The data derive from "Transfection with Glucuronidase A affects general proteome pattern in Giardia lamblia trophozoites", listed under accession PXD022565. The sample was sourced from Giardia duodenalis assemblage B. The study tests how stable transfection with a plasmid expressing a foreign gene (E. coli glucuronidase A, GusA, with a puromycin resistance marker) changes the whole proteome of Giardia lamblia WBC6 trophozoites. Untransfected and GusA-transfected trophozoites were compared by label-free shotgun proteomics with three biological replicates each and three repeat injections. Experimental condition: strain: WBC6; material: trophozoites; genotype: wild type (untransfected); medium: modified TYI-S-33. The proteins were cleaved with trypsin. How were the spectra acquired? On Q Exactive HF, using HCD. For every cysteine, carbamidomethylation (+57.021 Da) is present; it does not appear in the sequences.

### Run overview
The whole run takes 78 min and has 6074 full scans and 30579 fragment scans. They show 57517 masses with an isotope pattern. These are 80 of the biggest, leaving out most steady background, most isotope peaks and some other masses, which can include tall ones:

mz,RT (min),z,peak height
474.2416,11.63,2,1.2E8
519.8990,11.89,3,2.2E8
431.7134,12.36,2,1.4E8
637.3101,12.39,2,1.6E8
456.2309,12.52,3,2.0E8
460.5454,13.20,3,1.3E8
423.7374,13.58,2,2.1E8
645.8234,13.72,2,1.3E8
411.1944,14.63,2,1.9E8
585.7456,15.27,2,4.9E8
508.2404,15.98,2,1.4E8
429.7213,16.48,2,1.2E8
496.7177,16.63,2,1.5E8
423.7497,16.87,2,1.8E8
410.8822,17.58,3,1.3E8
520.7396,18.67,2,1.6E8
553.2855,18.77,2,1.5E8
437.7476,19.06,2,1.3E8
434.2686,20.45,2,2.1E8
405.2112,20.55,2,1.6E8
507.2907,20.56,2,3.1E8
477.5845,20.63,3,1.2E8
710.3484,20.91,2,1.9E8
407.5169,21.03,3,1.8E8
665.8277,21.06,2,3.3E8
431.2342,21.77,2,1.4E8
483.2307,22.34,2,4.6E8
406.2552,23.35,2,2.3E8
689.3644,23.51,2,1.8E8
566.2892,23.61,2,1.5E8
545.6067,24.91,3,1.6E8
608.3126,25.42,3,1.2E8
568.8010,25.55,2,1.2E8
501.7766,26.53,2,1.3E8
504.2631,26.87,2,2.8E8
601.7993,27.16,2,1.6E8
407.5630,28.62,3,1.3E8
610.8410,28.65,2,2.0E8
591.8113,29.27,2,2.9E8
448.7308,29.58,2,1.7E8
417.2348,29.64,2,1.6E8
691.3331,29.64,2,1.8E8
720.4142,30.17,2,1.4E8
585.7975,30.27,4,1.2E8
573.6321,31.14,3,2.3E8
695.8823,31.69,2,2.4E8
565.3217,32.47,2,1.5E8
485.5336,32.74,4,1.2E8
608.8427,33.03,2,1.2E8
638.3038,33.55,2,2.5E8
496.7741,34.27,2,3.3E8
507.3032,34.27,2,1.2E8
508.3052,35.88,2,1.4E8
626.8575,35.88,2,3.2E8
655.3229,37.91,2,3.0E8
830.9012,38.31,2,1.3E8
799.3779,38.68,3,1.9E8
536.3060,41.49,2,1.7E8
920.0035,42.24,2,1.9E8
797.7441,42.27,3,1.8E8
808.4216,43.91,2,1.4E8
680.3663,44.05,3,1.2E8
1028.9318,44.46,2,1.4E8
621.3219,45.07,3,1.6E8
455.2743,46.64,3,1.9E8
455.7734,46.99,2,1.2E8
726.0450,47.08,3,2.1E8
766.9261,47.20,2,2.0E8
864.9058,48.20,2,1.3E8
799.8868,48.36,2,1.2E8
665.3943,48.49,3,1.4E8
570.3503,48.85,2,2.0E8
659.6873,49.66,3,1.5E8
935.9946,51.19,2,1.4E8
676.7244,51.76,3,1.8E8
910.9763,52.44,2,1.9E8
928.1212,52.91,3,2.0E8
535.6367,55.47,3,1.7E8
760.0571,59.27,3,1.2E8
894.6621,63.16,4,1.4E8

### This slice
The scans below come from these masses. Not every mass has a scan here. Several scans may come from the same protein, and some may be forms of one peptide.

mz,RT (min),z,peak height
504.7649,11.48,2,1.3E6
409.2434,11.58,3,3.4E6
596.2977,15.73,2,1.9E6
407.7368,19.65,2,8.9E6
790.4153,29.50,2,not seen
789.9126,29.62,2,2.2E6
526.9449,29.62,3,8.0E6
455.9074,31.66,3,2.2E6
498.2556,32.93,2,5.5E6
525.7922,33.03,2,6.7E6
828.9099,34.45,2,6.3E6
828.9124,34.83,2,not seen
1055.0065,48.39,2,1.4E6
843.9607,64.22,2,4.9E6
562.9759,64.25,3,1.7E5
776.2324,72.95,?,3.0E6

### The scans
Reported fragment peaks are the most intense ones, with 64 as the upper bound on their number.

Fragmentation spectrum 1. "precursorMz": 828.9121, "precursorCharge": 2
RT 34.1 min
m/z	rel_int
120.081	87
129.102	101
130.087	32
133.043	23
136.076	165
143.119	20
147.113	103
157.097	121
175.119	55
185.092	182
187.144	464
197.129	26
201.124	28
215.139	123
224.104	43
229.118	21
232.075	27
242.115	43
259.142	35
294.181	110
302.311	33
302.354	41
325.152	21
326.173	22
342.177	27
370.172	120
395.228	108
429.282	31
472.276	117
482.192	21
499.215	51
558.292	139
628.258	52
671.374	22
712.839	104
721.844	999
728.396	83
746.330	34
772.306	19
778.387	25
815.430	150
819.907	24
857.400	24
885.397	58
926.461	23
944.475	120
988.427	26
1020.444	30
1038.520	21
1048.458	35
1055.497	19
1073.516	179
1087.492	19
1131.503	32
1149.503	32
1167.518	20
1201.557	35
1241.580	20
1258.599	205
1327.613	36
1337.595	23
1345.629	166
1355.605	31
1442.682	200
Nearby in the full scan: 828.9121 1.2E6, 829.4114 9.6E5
What it could be:
1) TLPSGQEESGIYTFK: secure
Explained peaks: y1 +K at 147.113 | y2 +F at 294.181 | y3 +T at 395.228 | y4 +Y at 558.292 | y5 +I at 671.374 | y6 +G at 728.396 | y7 +S at 815.430 | y8 +E at 944.475 | y9 +E at 1073.516 | y11 +GQ at 1258.599 | y12 +S at 1345.629 | y13 +P at 1442.682 | y13(2+) at 721.844 | y14(2+) +L at 778.387 | b2 +TL at 215.139 | y1-H2O at 129.102 | y1-NH3 at 130.087 | y8-H2O at 926.461 | y9-H2O at 1055.497 | y11-NH3 at 1241.580 | y12-H2O at 1327.613 | y13-H2O(2+) at 712.839 | b2-H2O at 197.129 | a2 at 187.144 | prec-H2O(2+) at 819.907 | int. PS-CO at 157.097 | int. PS at 185.092 | int. PSG-H2O at 224.104 | int. PSG at 242.115 | int. PSGQ at 370.172 | int. PSGQE at 499.215 | int. PSGQEE at 628.258 | F immonium at 120.081 | Y immonium at 136.076

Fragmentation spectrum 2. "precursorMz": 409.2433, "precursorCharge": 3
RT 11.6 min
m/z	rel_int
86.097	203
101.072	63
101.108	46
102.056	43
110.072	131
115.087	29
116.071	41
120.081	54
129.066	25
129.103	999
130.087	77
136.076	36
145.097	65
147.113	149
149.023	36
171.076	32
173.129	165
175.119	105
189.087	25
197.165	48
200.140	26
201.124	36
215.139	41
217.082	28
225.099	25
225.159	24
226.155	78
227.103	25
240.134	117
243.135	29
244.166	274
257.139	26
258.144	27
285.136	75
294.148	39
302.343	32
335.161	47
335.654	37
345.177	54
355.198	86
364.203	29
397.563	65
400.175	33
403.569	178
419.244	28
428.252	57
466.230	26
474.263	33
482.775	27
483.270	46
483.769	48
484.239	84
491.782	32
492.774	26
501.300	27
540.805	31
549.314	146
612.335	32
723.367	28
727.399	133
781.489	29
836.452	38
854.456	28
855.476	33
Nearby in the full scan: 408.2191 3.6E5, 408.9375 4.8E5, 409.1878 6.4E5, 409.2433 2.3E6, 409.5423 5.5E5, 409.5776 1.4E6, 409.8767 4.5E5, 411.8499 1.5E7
What it could be:
1) KLEKPEKEPK: secure
Explained peaks: y1 +K at 147.113 | y2 +P at 244.166 | y4 +KE at 501.300 | y6 +PE at 727.399 | y6(2+) at 364.203 | y7(2+) +K at 428.252 | y8(2+) +E at 492.774 | y9(2+) +L at 549.314 | b8(2+) at 491.782 | y1-H2O at 129.103 | y1-NH3 at 130.087 | y2-H2O at 226.155 | y3-H2O at 355.198 | y5-H2O at 612.335 | y7-H2O(2+) at 419.244 | y8-H2O(2+) at 483.769 | y9-NH3(2+) at 540.805 | b2-NH3 at 225.159 | b8-H2O(2+) at 482.775 | b8-NH3(2+) at 483.270 | a1 at 101.108 | prec-NH3(3+) at 403.569 | int. EKPE at 484.239 | L/I immonium at 86.097 | E immonium at 102.056

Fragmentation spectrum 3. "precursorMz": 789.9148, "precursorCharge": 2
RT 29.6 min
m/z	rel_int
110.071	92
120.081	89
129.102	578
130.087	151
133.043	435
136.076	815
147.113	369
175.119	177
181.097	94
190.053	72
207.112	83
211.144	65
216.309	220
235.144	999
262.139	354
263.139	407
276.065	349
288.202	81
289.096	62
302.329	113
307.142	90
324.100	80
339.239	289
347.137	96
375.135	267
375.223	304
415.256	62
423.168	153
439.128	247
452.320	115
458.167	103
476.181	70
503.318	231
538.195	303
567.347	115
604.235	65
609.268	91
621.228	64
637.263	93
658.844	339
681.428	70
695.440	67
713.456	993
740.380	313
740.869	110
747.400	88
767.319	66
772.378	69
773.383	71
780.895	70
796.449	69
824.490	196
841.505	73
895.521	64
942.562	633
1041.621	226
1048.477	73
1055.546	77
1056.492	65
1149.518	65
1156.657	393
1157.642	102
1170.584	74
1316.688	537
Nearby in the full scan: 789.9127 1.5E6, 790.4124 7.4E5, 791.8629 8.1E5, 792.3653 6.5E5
What it could be:
1) VYCDVTQPLKIDK: secure
Explained peaks: y1 +K at 147.113 | y2 +D at 262.139 | y3 +I at 375.223 | y4 +K at 503.318 | y6 +PL at 713.456 | y7 +Q at 841.505 | y8 +T at 942.562 | y9 +V at 1041.621 | y10 +D at 1156.657 | y11 +C at 1316.688 | y11(2+) at 658.844 | y12(2+) +Y at 740.380 | b2 +VY at 263.139 | b3 +C at 423.168 | b4 +D at 538.195 | b5 +V at 637.263 | y1-H2O at 129.102 | y1-NH3 at 130.087 | y6-H2O at 695.440 | y7-NH3 at 824.490 | a2 at 235.144 | a5 at 609.268 | int. PL at 211.144 | int. CD at 276.065 | int. YC at 324.100 | int. PLK at 339.239 | int. CDV at 375.135 | int. YCD at 439.128 | int. PLKI at 452.320 | int. CDVT at 476.181 | int. PLKID at 567.347 | C(cam) immonium at 133.043 | Y immonium at 136.076

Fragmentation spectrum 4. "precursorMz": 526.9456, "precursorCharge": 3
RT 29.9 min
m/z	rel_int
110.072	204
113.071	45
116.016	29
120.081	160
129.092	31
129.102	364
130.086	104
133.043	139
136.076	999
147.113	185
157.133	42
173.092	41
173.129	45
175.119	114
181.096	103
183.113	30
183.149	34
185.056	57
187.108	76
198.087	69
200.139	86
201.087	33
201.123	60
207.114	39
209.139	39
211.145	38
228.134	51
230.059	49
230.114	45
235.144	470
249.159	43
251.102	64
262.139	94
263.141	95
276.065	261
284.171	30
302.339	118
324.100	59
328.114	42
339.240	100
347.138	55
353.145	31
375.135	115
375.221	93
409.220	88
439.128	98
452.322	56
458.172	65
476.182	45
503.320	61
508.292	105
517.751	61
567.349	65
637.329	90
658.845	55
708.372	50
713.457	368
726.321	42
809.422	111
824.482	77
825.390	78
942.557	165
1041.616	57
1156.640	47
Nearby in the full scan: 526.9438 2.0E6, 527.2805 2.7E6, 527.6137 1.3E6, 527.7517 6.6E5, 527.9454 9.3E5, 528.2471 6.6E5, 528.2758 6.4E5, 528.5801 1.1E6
The same neutral mass as scan 3, in a different charge state and at about the same time. Shared peaks include that scan's y2, y3, y4, y6, y8, y9, y10 and y11(2+).
What it could be:
1) VYCDVTQPLKIDK: secure
Explained peaks: y1 +K at 147.113 | y2 +D at 262.139 | y3 +I at 375.221 | y4 +K at 503.320 | y6 +PL at 713.457 | y8 +TQ at 942.557 | y9 +V at 1041.616 | y10 +D at 1156.640 | y11(2+) +C at 658.845 | b2 +VY at 263.141 | y1-H2O at 129.102 | y1-NH3 at 130.086 | y7-NH3 at 824.482 | a2 at 235.144 | int. VT-CO at 173.129 | int. VT-H2O at 183.113 | int. PL-CO at 183.149 | int. VT at 201.123 | int. PL at 211.145 | int. TQ at 230.114 | int. CD at 276.065 | int. YC at 324.100 | int. PLK at 339.240 | int. CDV at 375.135 | int. YCD at 439.128 | int. PLKI at 452.322 | int. CDVT at 476.182 | int. PLKID at 567.349 | C(cam) immonium at 133.043 | Y immonium at 136.076

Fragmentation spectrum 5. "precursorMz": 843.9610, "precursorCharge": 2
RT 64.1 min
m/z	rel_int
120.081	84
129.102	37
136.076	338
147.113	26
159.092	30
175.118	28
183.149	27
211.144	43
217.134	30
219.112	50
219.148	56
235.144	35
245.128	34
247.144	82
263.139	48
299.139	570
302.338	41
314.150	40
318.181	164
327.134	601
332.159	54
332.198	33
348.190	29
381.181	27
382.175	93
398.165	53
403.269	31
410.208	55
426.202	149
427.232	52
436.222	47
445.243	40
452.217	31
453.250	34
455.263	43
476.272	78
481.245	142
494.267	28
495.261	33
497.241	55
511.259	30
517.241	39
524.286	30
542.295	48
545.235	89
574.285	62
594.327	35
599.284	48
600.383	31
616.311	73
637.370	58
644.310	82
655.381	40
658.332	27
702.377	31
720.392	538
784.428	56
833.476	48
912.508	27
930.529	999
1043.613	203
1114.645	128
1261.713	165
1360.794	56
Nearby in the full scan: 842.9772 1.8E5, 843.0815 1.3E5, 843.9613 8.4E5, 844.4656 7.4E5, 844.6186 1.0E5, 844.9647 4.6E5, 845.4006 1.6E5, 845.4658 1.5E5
What it could be:
1) YYVFAIPLPFSIEK: secure
Explained peaks: y1 +K at 147.113 | y4 +SIE at 476.272 | y6 +PF at 720.392 | y7 +L at 833.476 | y8 +P at 930.529 | y9 +I at 1043.613 | y10 +A at 1114.645 | y11 +F at 1261.713 | y12 +V at 1360.794 | b2 +YY at 327.134 | b3 +V at 426.202 | b5 +FA at 644.310 | y1-H2O at 129.102 | y6-H2O at 702.377 | a2 at 299.139 | a5 at 616.311 | int. IP-CO at 183.149 | int. IP at 211.144 | int. PF-CO at 217.134 | int. FA at 219.112 | int. VF-CO at 219.148 | int. YV-CO at 235.144 | int. PF at 245.128 | int. VF at 247.144 | int. YV at 263.139 | int. PFS-H2O at 314.150 | int. VFA at 318.181 | int. PFS at 332.159 | int. FAI at 332.198 | int. FSI at 348.190 | int. YVF at 410.208 | int. LPFS at 445.243 | int. PLPF at 455.263 | int. YVFA at 481.245 | int. PLPFS at 542.295 | int. PFSIE at 574.285 | int. PLPFSI at 655.381 | F immonium at 120.081 | Y immonium at 136.076

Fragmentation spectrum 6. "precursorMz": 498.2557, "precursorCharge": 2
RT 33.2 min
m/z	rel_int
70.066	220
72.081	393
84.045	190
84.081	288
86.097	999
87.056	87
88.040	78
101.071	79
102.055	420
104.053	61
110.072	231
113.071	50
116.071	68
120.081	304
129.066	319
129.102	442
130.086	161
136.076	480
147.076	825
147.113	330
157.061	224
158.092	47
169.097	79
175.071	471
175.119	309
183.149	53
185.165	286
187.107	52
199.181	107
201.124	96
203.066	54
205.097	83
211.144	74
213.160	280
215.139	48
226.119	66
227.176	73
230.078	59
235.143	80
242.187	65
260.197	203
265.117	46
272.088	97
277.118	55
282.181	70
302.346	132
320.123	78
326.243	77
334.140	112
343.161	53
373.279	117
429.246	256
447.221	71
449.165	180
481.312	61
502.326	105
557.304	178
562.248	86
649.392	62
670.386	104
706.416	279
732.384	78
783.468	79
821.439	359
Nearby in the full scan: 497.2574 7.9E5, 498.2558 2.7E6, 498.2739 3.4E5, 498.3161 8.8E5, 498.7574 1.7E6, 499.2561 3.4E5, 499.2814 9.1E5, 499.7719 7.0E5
What it could be:
1) SSDGFEILK: secure
Explained peaks: y1 +K at 147.113 | y2 +L at 260.197 | y3 +I at 373.279 | y4 +E at 502.326 | y5 +F at 649.392 | y6 +G at 706.416 | y7 +D at 821.439 | b2 +SS at 175.071 | y1-H2O at 129.102 | y1-NH3 at 130.086 | y2-H2O at 242.187 | b2-H2O at 157.061 | b3-H2O at 272.088 | a2 at 147.076 | int. DGF at 320.123 | int. GFE at 334.140 | int. GFEI at 447.221 | int. DGFE at 449.165 | E-H2O immonium at 84.045 | K-NH3 immonium at 84.081 | L/I immonium at 86.097 | D immonium at 88.040 | E immonium at 102.055 | F immonium at 120.081
Likely co-fragmented peptide: LVLLGAPGAGK (2+), giving b2 at 213.160 | b3 at 326.243 | y5 at 429.246 | y7 at 557.304 | y8 at 670.386 | y9 at 783.468

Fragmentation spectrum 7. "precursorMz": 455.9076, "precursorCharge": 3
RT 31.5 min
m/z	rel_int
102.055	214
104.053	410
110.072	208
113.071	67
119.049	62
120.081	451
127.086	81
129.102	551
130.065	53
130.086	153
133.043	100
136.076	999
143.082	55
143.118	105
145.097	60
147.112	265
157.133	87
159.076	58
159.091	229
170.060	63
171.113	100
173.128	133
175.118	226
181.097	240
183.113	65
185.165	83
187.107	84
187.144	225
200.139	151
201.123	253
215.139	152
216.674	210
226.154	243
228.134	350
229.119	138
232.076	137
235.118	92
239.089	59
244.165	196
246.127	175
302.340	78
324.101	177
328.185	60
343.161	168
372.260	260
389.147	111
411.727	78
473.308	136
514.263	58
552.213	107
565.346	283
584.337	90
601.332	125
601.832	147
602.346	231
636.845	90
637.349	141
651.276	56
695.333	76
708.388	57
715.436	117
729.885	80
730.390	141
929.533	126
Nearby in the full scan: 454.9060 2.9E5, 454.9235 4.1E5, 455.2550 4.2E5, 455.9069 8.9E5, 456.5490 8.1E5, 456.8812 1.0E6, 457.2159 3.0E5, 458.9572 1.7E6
What it could be:
1) YCIDVLETPKK: secure
Explained peaks: y1 +K at 147.112 | y3 +PK at 372.260 | y4 +T at 473.308 | y5 +E at 602.346 | y6 +L at 715.436 | y8 +DV at 929.533 | y10(2+) +CI at 601.832 | b2 +YC at 324.101 | b4 +ID at 552.213 | b5 +V at 651.276 | y1-H2O at 129.102 | y1-NH3 at 130.086 | y5-H2O at 584.337 | int. IDV at 328.185 | int. CID at 389.147 | E immonium at 102.055 | C(cam) immonium at 133.043 | Y immonium at 136.076

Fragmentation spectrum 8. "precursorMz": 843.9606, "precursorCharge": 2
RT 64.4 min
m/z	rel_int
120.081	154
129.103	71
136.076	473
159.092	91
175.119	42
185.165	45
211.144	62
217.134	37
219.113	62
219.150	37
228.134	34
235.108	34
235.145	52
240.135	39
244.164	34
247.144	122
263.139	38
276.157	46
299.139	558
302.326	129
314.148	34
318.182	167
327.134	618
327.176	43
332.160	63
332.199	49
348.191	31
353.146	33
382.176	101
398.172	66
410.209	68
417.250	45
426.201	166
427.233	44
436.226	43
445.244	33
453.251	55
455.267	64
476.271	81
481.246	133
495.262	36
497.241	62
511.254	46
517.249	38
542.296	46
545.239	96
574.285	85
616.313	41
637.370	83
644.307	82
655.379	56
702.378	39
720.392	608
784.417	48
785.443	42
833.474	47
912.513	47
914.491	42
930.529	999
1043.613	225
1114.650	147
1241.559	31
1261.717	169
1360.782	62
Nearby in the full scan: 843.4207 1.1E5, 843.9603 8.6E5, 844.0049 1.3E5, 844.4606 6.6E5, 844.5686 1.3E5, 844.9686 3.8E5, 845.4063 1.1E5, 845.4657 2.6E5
Same precursor as scan 5 and at about the same time. Recurring here: scan 5's y4, y6, y7, y8, y9, y10, y11 and y12.
What it could be:
1) YYVFAIPLPFSIEK: secure
Explained peaks: y2 +EK at 276.157 | y4 +SI at 476.271 | y6 +PF at 720.392 | y7 +L at 833.474 | y8 +P at 930.529 | y9 +I at 1043.613 | y10 +A at 1114.650 | y11 +F at 1261.717 | y12 +V at 1360.782 | b2 +YY at 327.134 | b3 +V at 426.201 | b5 +FA at 644.307 | y1-H2O at 129.103 | y6-H2O at 702.378 | y8-H2O at 912.513 | a2 at 299.139 | a5 at 616.313 | int. IP at 211.144 | int. FA at 219.113 | int. VF-CO at 219.150 | int. FS at 235.108 | int. YV-CO at 235.145 | int. VF at 247.144 | int. YV at 263.139 | int. PFS-H2O at 314.148 | int. VFA at 318.182 | int. PFS at 332.160 | int. FAI at 332.199 | int. FSI at 348.191 | int. YVF at 410.209 | int. LPFS at 445.244 | int. PLPF at 455.267 | int. YVFA at 481.246 | int. PLPFS at 542.296 | int. PFSIE at 574.285 | int. PLPFSI at 655.379 | F immonium at 120.081 | Y immonium at 136.076

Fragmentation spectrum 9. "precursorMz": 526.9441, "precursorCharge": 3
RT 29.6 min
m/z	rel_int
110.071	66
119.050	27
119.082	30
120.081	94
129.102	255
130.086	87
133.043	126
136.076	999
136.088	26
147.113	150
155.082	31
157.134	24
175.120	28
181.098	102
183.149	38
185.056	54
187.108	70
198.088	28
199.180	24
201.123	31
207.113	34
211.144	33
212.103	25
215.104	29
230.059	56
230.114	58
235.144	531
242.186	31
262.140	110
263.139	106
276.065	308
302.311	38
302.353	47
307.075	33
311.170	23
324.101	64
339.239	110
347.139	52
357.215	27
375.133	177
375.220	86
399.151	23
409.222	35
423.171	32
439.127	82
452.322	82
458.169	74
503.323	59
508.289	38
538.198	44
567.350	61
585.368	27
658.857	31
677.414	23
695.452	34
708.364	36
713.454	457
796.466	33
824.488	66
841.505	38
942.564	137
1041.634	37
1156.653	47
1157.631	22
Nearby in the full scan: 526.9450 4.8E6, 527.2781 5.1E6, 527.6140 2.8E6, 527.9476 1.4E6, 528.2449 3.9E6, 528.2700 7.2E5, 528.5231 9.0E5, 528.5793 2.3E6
Same precursor as scan 4 and at about the same time. The peaks in common include that scan's y2, y3, y4, y6, y8, y9, y10 and y11(2+).
What it could be:
1) VYCDVTQPLKIDK: secure
Explained peaks: y1 +K at 147.113 | y2 +D at 262.140 | y3 +I at 375.220 | y4 +K at 503.323 | y6 +PL at 713.454 | y7 +Q at 841.505 | y8 +T at 942.564 | y9 +V at 1041.634 | y10 +D at 1156.653 | y11(2+) +C at 658.857 | b2 +VY at 263.139 | b3 +C at 423.171 | b4 +D at 538.198 | y1-H2O at 129.102 | y1-NH3 at 130.086 | y3-H2O at 357.215 | y6-H2O at 695.452 | y7-NH3 at 824.488 | a2 at 235.144 | int. PL-CO at 183.149 | int. DV-CO at 187.108 | int. VT at 201.123 | int. PL at 211.144 | int. TQ-H2O at 212.103 | int. DV at 215.104 | int. TQ at 230.114 | int. LK at 242.186 | int. CD at 276.065 | int. YC at 324.101 | int. PLK at 339.239 | int. CDV at 375.133 | int. YCD at 439.127 | int. PLKI at 452.322 | int. PLKID at 567.350 | C(cam) immonium at 133.043 | Y immonium at 136.076

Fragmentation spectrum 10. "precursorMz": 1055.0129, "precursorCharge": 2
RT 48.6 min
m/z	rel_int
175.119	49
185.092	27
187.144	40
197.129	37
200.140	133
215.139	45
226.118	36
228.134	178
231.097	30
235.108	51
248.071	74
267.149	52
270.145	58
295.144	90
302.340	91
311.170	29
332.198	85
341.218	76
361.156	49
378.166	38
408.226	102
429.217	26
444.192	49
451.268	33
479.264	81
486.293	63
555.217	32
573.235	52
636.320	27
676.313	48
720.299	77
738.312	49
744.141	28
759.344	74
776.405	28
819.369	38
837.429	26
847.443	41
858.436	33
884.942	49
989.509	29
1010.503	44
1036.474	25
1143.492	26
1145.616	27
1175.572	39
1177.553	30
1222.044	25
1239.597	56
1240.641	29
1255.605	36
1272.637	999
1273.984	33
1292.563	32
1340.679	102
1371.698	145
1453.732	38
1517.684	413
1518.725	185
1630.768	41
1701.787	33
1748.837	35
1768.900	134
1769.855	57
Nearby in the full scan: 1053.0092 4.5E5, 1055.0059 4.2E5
What it could be:
1) SCLTEFVPGETLVCNGLGR: probable
Explained peaks: y1 +R at 175.119 | y6 at 676.313 | y9 +TLV at 989.509 | y11 +GE at 1175.572 | y12 +P at 1272.637 | y13 +V at 1371.698 | y16 +TEF at 1748.837 | b2 +SC at 248.071 | b3 +L at 361.156 | b6 +TEF at 738.312 | y12-NH3 at 1255.605 | y15-NH3 at 1630.768 | b4-H2O at 444.192 | b5-H2O at 573.235 | b6-H2O at 720.299 | b7-H2O at 819.369 | int. GLG at 228.134 | int. TEF at 378.166

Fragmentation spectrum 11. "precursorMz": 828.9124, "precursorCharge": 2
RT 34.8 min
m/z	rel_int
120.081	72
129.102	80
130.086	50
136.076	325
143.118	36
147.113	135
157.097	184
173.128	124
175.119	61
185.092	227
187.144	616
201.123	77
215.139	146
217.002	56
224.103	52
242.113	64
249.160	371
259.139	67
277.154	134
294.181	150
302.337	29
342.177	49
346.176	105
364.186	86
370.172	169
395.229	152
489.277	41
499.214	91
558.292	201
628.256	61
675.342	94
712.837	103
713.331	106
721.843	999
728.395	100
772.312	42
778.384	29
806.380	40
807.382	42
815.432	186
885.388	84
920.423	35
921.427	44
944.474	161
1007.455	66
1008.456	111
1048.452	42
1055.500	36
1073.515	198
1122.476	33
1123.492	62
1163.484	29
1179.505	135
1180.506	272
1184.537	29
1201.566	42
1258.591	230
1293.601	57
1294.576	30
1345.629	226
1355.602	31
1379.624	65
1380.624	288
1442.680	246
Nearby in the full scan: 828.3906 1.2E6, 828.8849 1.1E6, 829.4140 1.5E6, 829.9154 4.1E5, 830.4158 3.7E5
The same precursor as scan 1. Recurring here: that scan's y7, y8, y9, y11, y12, y13, y13(2+) and y14(2+).
What it could be:
1) TLPSGQEESGIYTFK: secure
Explained peaks: y1 +K at 147.113 | y2 +F at 294.181 | y3 +T at 395.229 | y4 +Y at 558.292 | y6 +GI at 728.395 | y7 +S at 815.432 | y8 +E at 944.474 | y9 +E at 1073.515 | y10 +Q at 1201.566 | y11 +G at 1258.591 | y12 +S at 1345.629 | y13 +P at 1442.680 | y13(2+) at 721.843 | y14(2+) +L at 778.384 | b2 +TL at 215.139 | y1-H2O at 129.102 | y1-NH3 at 130.086 | y2-NH3 at 277.154 | y9-H2O at 1055.500 | y10-NH3 at 1184.537 | y13-H2O(2+) at 712.837 | y13-NH3(2+) at 713.331 | a2 at 187.144 | int. PS-CO at 157.097 | int. PS at 185.092 | int. PSG-H2O at 224.103 | int. PSG at 242.113 | int. PSGQ at 370.172 | int. PSGQE at 499.214 | int. PSGQEE at 628.256 | F immonium at 120.081 | Y immonium at 136.076

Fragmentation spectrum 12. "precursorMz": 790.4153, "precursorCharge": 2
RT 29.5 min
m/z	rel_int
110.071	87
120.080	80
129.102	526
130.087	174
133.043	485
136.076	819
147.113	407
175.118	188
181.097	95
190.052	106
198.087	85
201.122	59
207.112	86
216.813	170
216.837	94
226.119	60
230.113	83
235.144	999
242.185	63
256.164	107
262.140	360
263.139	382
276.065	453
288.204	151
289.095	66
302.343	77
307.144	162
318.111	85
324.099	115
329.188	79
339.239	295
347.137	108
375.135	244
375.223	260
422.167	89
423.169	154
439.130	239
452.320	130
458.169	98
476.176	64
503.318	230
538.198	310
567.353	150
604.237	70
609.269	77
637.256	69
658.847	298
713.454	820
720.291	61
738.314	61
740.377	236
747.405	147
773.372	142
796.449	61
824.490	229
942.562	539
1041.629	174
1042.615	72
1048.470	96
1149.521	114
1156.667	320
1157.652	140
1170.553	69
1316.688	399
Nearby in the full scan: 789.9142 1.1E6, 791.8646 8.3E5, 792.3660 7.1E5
What it could be:
1) VYCDVTQPLKIDK selected as M+1: secure
Explained peaks: y1 +K at 147.113 | y2 +D at 262.140 | y3 +I at 375.223 | y4 +K at 503.318 | y6 +PL at 713.454 | y8 +TQ at 942.562 | y9 +V at 1041.629 | y10 +D at 1156.667 | y11 +C at 1316.688 | y11(2+) at 658.847 | y12(2+) +Y at 740.377 | b2 +VY at 263.139 | b3 +C at 423.169 | b4 +D at 538.198 | b6 +VT at 738.314 | y1-H2O at 129.102 | y1-NH3 at 130.087 | y7-NH3 at 824.490 | a2 at 235.144 | int. VT at 201.122 | int. QP at 226.119 | int. TQ at 230.113 | int. LK at 242.185 | int. CD at 276.065 | int. YC at 324.099 | int. PLK at 339.239 | int. CDV at 375.135 | int. YCD at 439.130 | int. PLKI at 452.320 | int. PLKID at 567.353 | C(cam) immonium at 133.043 | Y immonium at 136.076

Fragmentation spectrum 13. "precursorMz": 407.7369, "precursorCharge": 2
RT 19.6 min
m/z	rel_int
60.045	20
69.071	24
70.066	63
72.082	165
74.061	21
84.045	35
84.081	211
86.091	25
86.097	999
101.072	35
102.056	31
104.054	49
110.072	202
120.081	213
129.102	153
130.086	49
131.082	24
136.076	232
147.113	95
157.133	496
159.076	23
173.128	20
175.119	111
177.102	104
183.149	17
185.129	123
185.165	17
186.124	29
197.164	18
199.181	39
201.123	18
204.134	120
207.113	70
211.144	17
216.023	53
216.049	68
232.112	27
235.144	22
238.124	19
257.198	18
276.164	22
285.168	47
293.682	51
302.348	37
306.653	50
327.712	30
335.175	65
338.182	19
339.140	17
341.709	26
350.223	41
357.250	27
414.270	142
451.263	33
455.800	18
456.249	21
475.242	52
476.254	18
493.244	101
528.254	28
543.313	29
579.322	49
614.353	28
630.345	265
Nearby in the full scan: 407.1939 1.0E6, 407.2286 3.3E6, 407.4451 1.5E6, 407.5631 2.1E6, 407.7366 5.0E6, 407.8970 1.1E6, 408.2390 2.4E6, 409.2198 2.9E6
What it could be:
1) ALSEGPLK: secure
Explained peaks: y1 +K at 147.113 | y3 +PL at 357.250 | y4 +G at 414.270 | y5 +E at 543.313 | y6 +S at 630.345 | b2 +AL at 185.129 | y1-H2O at 129.102 | y1-NH3 at 130.086 | a2 at 157.133 | int. LS-CO at 173.128 | int. PL-CO at 183.149 | int. LS at 201.123 | int. PL at 211.144 | S immonium at 60.045 | P immonium at 70.066 | E-H2O immonium at 84.045 | K-NH3 immonium at 84.081 | L/I immonium at 86.097 | E immonium at 102.056

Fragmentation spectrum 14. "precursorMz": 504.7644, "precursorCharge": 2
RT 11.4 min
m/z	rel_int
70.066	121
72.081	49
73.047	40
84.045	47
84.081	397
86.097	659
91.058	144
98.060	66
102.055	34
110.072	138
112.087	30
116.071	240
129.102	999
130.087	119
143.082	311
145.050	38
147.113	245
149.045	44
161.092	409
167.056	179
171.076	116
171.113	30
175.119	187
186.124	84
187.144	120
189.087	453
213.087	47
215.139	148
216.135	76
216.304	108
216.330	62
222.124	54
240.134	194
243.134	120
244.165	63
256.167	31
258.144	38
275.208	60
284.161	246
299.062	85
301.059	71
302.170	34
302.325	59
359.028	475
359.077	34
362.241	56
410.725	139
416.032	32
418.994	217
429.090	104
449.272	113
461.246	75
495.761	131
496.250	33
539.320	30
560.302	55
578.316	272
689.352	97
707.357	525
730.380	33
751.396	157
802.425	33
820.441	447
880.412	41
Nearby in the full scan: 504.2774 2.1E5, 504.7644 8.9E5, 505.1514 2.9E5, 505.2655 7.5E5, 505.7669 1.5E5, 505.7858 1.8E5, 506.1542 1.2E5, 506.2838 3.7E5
What it could be:
1) STLEESSKK: secure
Explained peaks: y1 +K at 147.113 | y2 +K at 275.208 | y3 +S at 362.241 | y4 +S at 449.272 | y5 +E at 578.316 | y6 +E at 707.357 | y7 +L at 820.441 | y7(2+) at 410.725 | y8(2+) +T at 461.246 | b2 +ST at 189.087 | b3 +L at 302.170 | y1-H2O at 129.102 | y1-NH3 at 130.087 | y4-H2O(2+) at 216.135 | y5-H2O at 560.302 | y6-H2O at 689.352 | y7-H2O at 802.425 | b2-H2O at 171.076 | b3-H2O at 284.161 | a2 at 161.092 | prec-H2O(2+) at 495.761 | prec-NH3(2+) at 496.250 | int. TL-CO at 187.144 | int. TL at 215.139 | int. LE at 243.134 | E-H2O immonium at 84.045 | K-NH3 immonium at 84.081 | L/I immonium at 86.097 | E immonium at 102.055

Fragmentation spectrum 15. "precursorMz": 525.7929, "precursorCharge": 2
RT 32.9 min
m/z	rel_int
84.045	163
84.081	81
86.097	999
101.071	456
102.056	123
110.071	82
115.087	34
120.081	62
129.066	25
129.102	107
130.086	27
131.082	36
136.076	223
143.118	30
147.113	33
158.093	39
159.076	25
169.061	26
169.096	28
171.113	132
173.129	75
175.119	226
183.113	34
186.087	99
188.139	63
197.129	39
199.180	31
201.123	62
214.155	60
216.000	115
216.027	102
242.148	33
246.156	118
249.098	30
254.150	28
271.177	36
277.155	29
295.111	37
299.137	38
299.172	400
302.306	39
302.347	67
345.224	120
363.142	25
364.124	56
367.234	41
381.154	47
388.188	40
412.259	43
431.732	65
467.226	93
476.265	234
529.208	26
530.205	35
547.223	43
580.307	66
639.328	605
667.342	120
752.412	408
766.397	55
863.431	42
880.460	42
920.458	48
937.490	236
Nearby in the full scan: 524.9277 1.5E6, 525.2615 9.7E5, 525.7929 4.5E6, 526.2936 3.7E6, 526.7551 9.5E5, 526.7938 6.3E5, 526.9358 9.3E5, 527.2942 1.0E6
What it could be:
1) LGQLYMVAR: secure
Explained peaks: y1 +R at 175.119 | y2 +A at 246.156 | y3 +V at 345.224 | y4 +M at 476.265 | y5 +Y at 639.328 | y6 +L at 752.412 | y8 +GQ at 937.490 | b2 +LG at 171.113 | b3 +Q at 299.172 | b4 +L at 412.259 | y1-NH3 at 158.093 | y8-NH3 at 920.458 | a2 at 143.118 | a3 at 271.177 | int. GQ at 186.087 | int. QL-CO at 214.155 | int. QL at 242.148 | int. LY at 277.155 | int. YM at 295.111 | Q-NH3 immonium at 84.045 | L/I immonium at 86.097 | Q immonium at 101.071 | Y immonium at 136.076
Likely co-fragmented peptide: QHDPSIEVSIYER (3+), giving b3 at 381.154 | y3 at 467.226 | y4 at 580.307 | y5 at 667.342

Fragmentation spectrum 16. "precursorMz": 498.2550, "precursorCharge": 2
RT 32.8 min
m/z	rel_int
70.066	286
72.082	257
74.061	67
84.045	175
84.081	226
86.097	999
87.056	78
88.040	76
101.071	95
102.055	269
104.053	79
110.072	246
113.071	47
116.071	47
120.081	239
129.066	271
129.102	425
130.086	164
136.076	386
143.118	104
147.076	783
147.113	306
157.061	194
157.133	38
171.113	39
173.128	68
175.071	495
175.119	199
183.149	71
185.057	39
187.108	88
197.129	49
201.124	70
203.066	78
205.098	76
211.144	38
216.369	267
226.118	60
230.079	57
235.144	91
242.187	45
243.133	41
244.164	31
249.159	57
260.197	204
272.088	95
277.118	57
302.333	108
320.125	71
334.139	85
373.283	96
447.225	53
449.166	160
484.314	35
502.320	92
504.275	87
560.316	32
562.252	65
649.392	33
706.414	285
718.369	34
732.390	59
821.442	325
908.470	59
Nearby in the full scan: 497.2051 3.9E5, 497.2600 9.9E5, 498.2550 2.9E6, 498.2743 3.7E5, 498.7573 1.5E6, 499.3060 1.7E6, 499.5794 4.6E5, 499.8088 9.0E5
The same precursor as scan 6 and at about the same time. The peaks in common include scan 6's b2, y1, y2, y3, y4, y5, y6 and y7.
What it could be:
1) SSDGFEILK: secure
Explained peaks: y1 +K at 147.113 | y2 +L at 260.197 | y3 +I at 373.283 | y4 +E at 502.320 | y5 +F at 649.392 | y6 +G at 706.414 | y7 +D at 821.442 | y8 +S at 908.470 | b2 +SS at 175.071 | y1-H2O at 129.102 | y1-NH3 at 130.086 | y2-H2O at 242.187 | y4-H2O at 484.314 | b2-H2O at 157.061 | b3-H2O at 272.088 | a2 at 147.076 | int. SD-H2O at 185.057 | int. SD at 203.066 | int. GF at 205.098 | int. EI at 243.133 | int. FE at 277.118 | int. DGF at 320.125 | int. GFE at 334.139 | int. GFEI at 447.225 | int. DGFE at 449.166 | E-H2O immonium at 84.045 | K-NH3 immonium at 84.081 | L/I immonium at 86.097 | D immonium at 88.040 | E immonium at 102.055 | F immonium at 120.081

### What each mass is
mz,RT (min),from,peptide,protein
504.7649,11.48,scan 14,STLEESSKK,Phosphatidylinositol transfer protein alpha isoform/ lipid-binding srpbcc domain protein (A0A132NYS2)
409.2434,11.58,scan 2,KLEKPEKEPK,-
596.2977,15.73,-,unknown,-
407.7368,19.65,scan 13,ALSEGPLK,Phosphatidylinositol transfer protein alpha isoform/ lipid-binding srpbcc domain protein (A0A132NYS2)
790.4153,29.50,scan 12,VYCDVTQPLKIDK selected as M+1,Phosphatidylinositol transfer protein alpha isoform/ lipid-binding srpbcc domain protein (A0A132NYS2)
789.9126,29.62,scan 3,VYCDVTQPLKIDK,Phosphatidylinositol transfer protein alpha isoform/ lipid-binding srpbcc domain protein (A0A132NYS2)
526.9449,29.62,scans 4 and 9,VYCDVTQPLKIDK,Phosphatidylinositol transfer protein alpha isoform/ lipid-binding srpbcc domain protein (A0A132NYS2)
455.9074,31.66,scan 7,YCIDVLETPKK,-
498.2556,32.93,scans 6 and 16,SSDGFEILK,Phosphatidylinositol transfer protein alpha isoform/ lipid-binding srpbcc domain protein (A0A132NYS2)
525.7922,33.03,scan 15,LGQLYMVAR,Phosphatidylinositol transfer protein alpha isoform/ lipid-binding srpbcc domain protein (A0A132NYS2)
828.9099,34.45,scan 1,TLPSGQEESGIYTFK,Phosphatidylinositol transfer protein alpha isoform/ lipid-binding srpbcc domain protein (A0A132NYS2)
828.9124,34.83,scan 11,TLPSGQEESGIYTFK,Phosphatidylinositol transfer protein alpha isoform/ lipid-binding srpbcc domain protein (A0A132NYS2)
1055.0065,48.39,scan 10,SCLTEFVPGETLVCNGLGR,-
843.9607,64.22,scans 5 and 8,YYVFAIPLPFSIEK,Phosphatidylinositol transfer protein alpha isoform/ lipid-binding srpbcc domain protein (A0A132NYS2)
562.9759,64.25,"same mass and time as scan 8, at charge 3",YYVFAIPLPFSIEK,Phosphatidylinositol transfer protein alpha isoform/ lipid-binding srpbcc domain protein (A0A132NYS2)
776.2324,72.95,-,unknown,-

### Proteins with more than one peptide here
- Scans 1, 3, 4, 5, 6, 8, 9, 11, 12, 13, 14, 15 and 16: 7 peptides of Phosphatidylinositol transfer protein alpha isoform/ lipid-binding srpbcc domain protein (QR46_0768, A0A132NYS2). These scans cover residues 3-16, 19-45, 52-66, 190-202 and 222-229 of its 345 residues.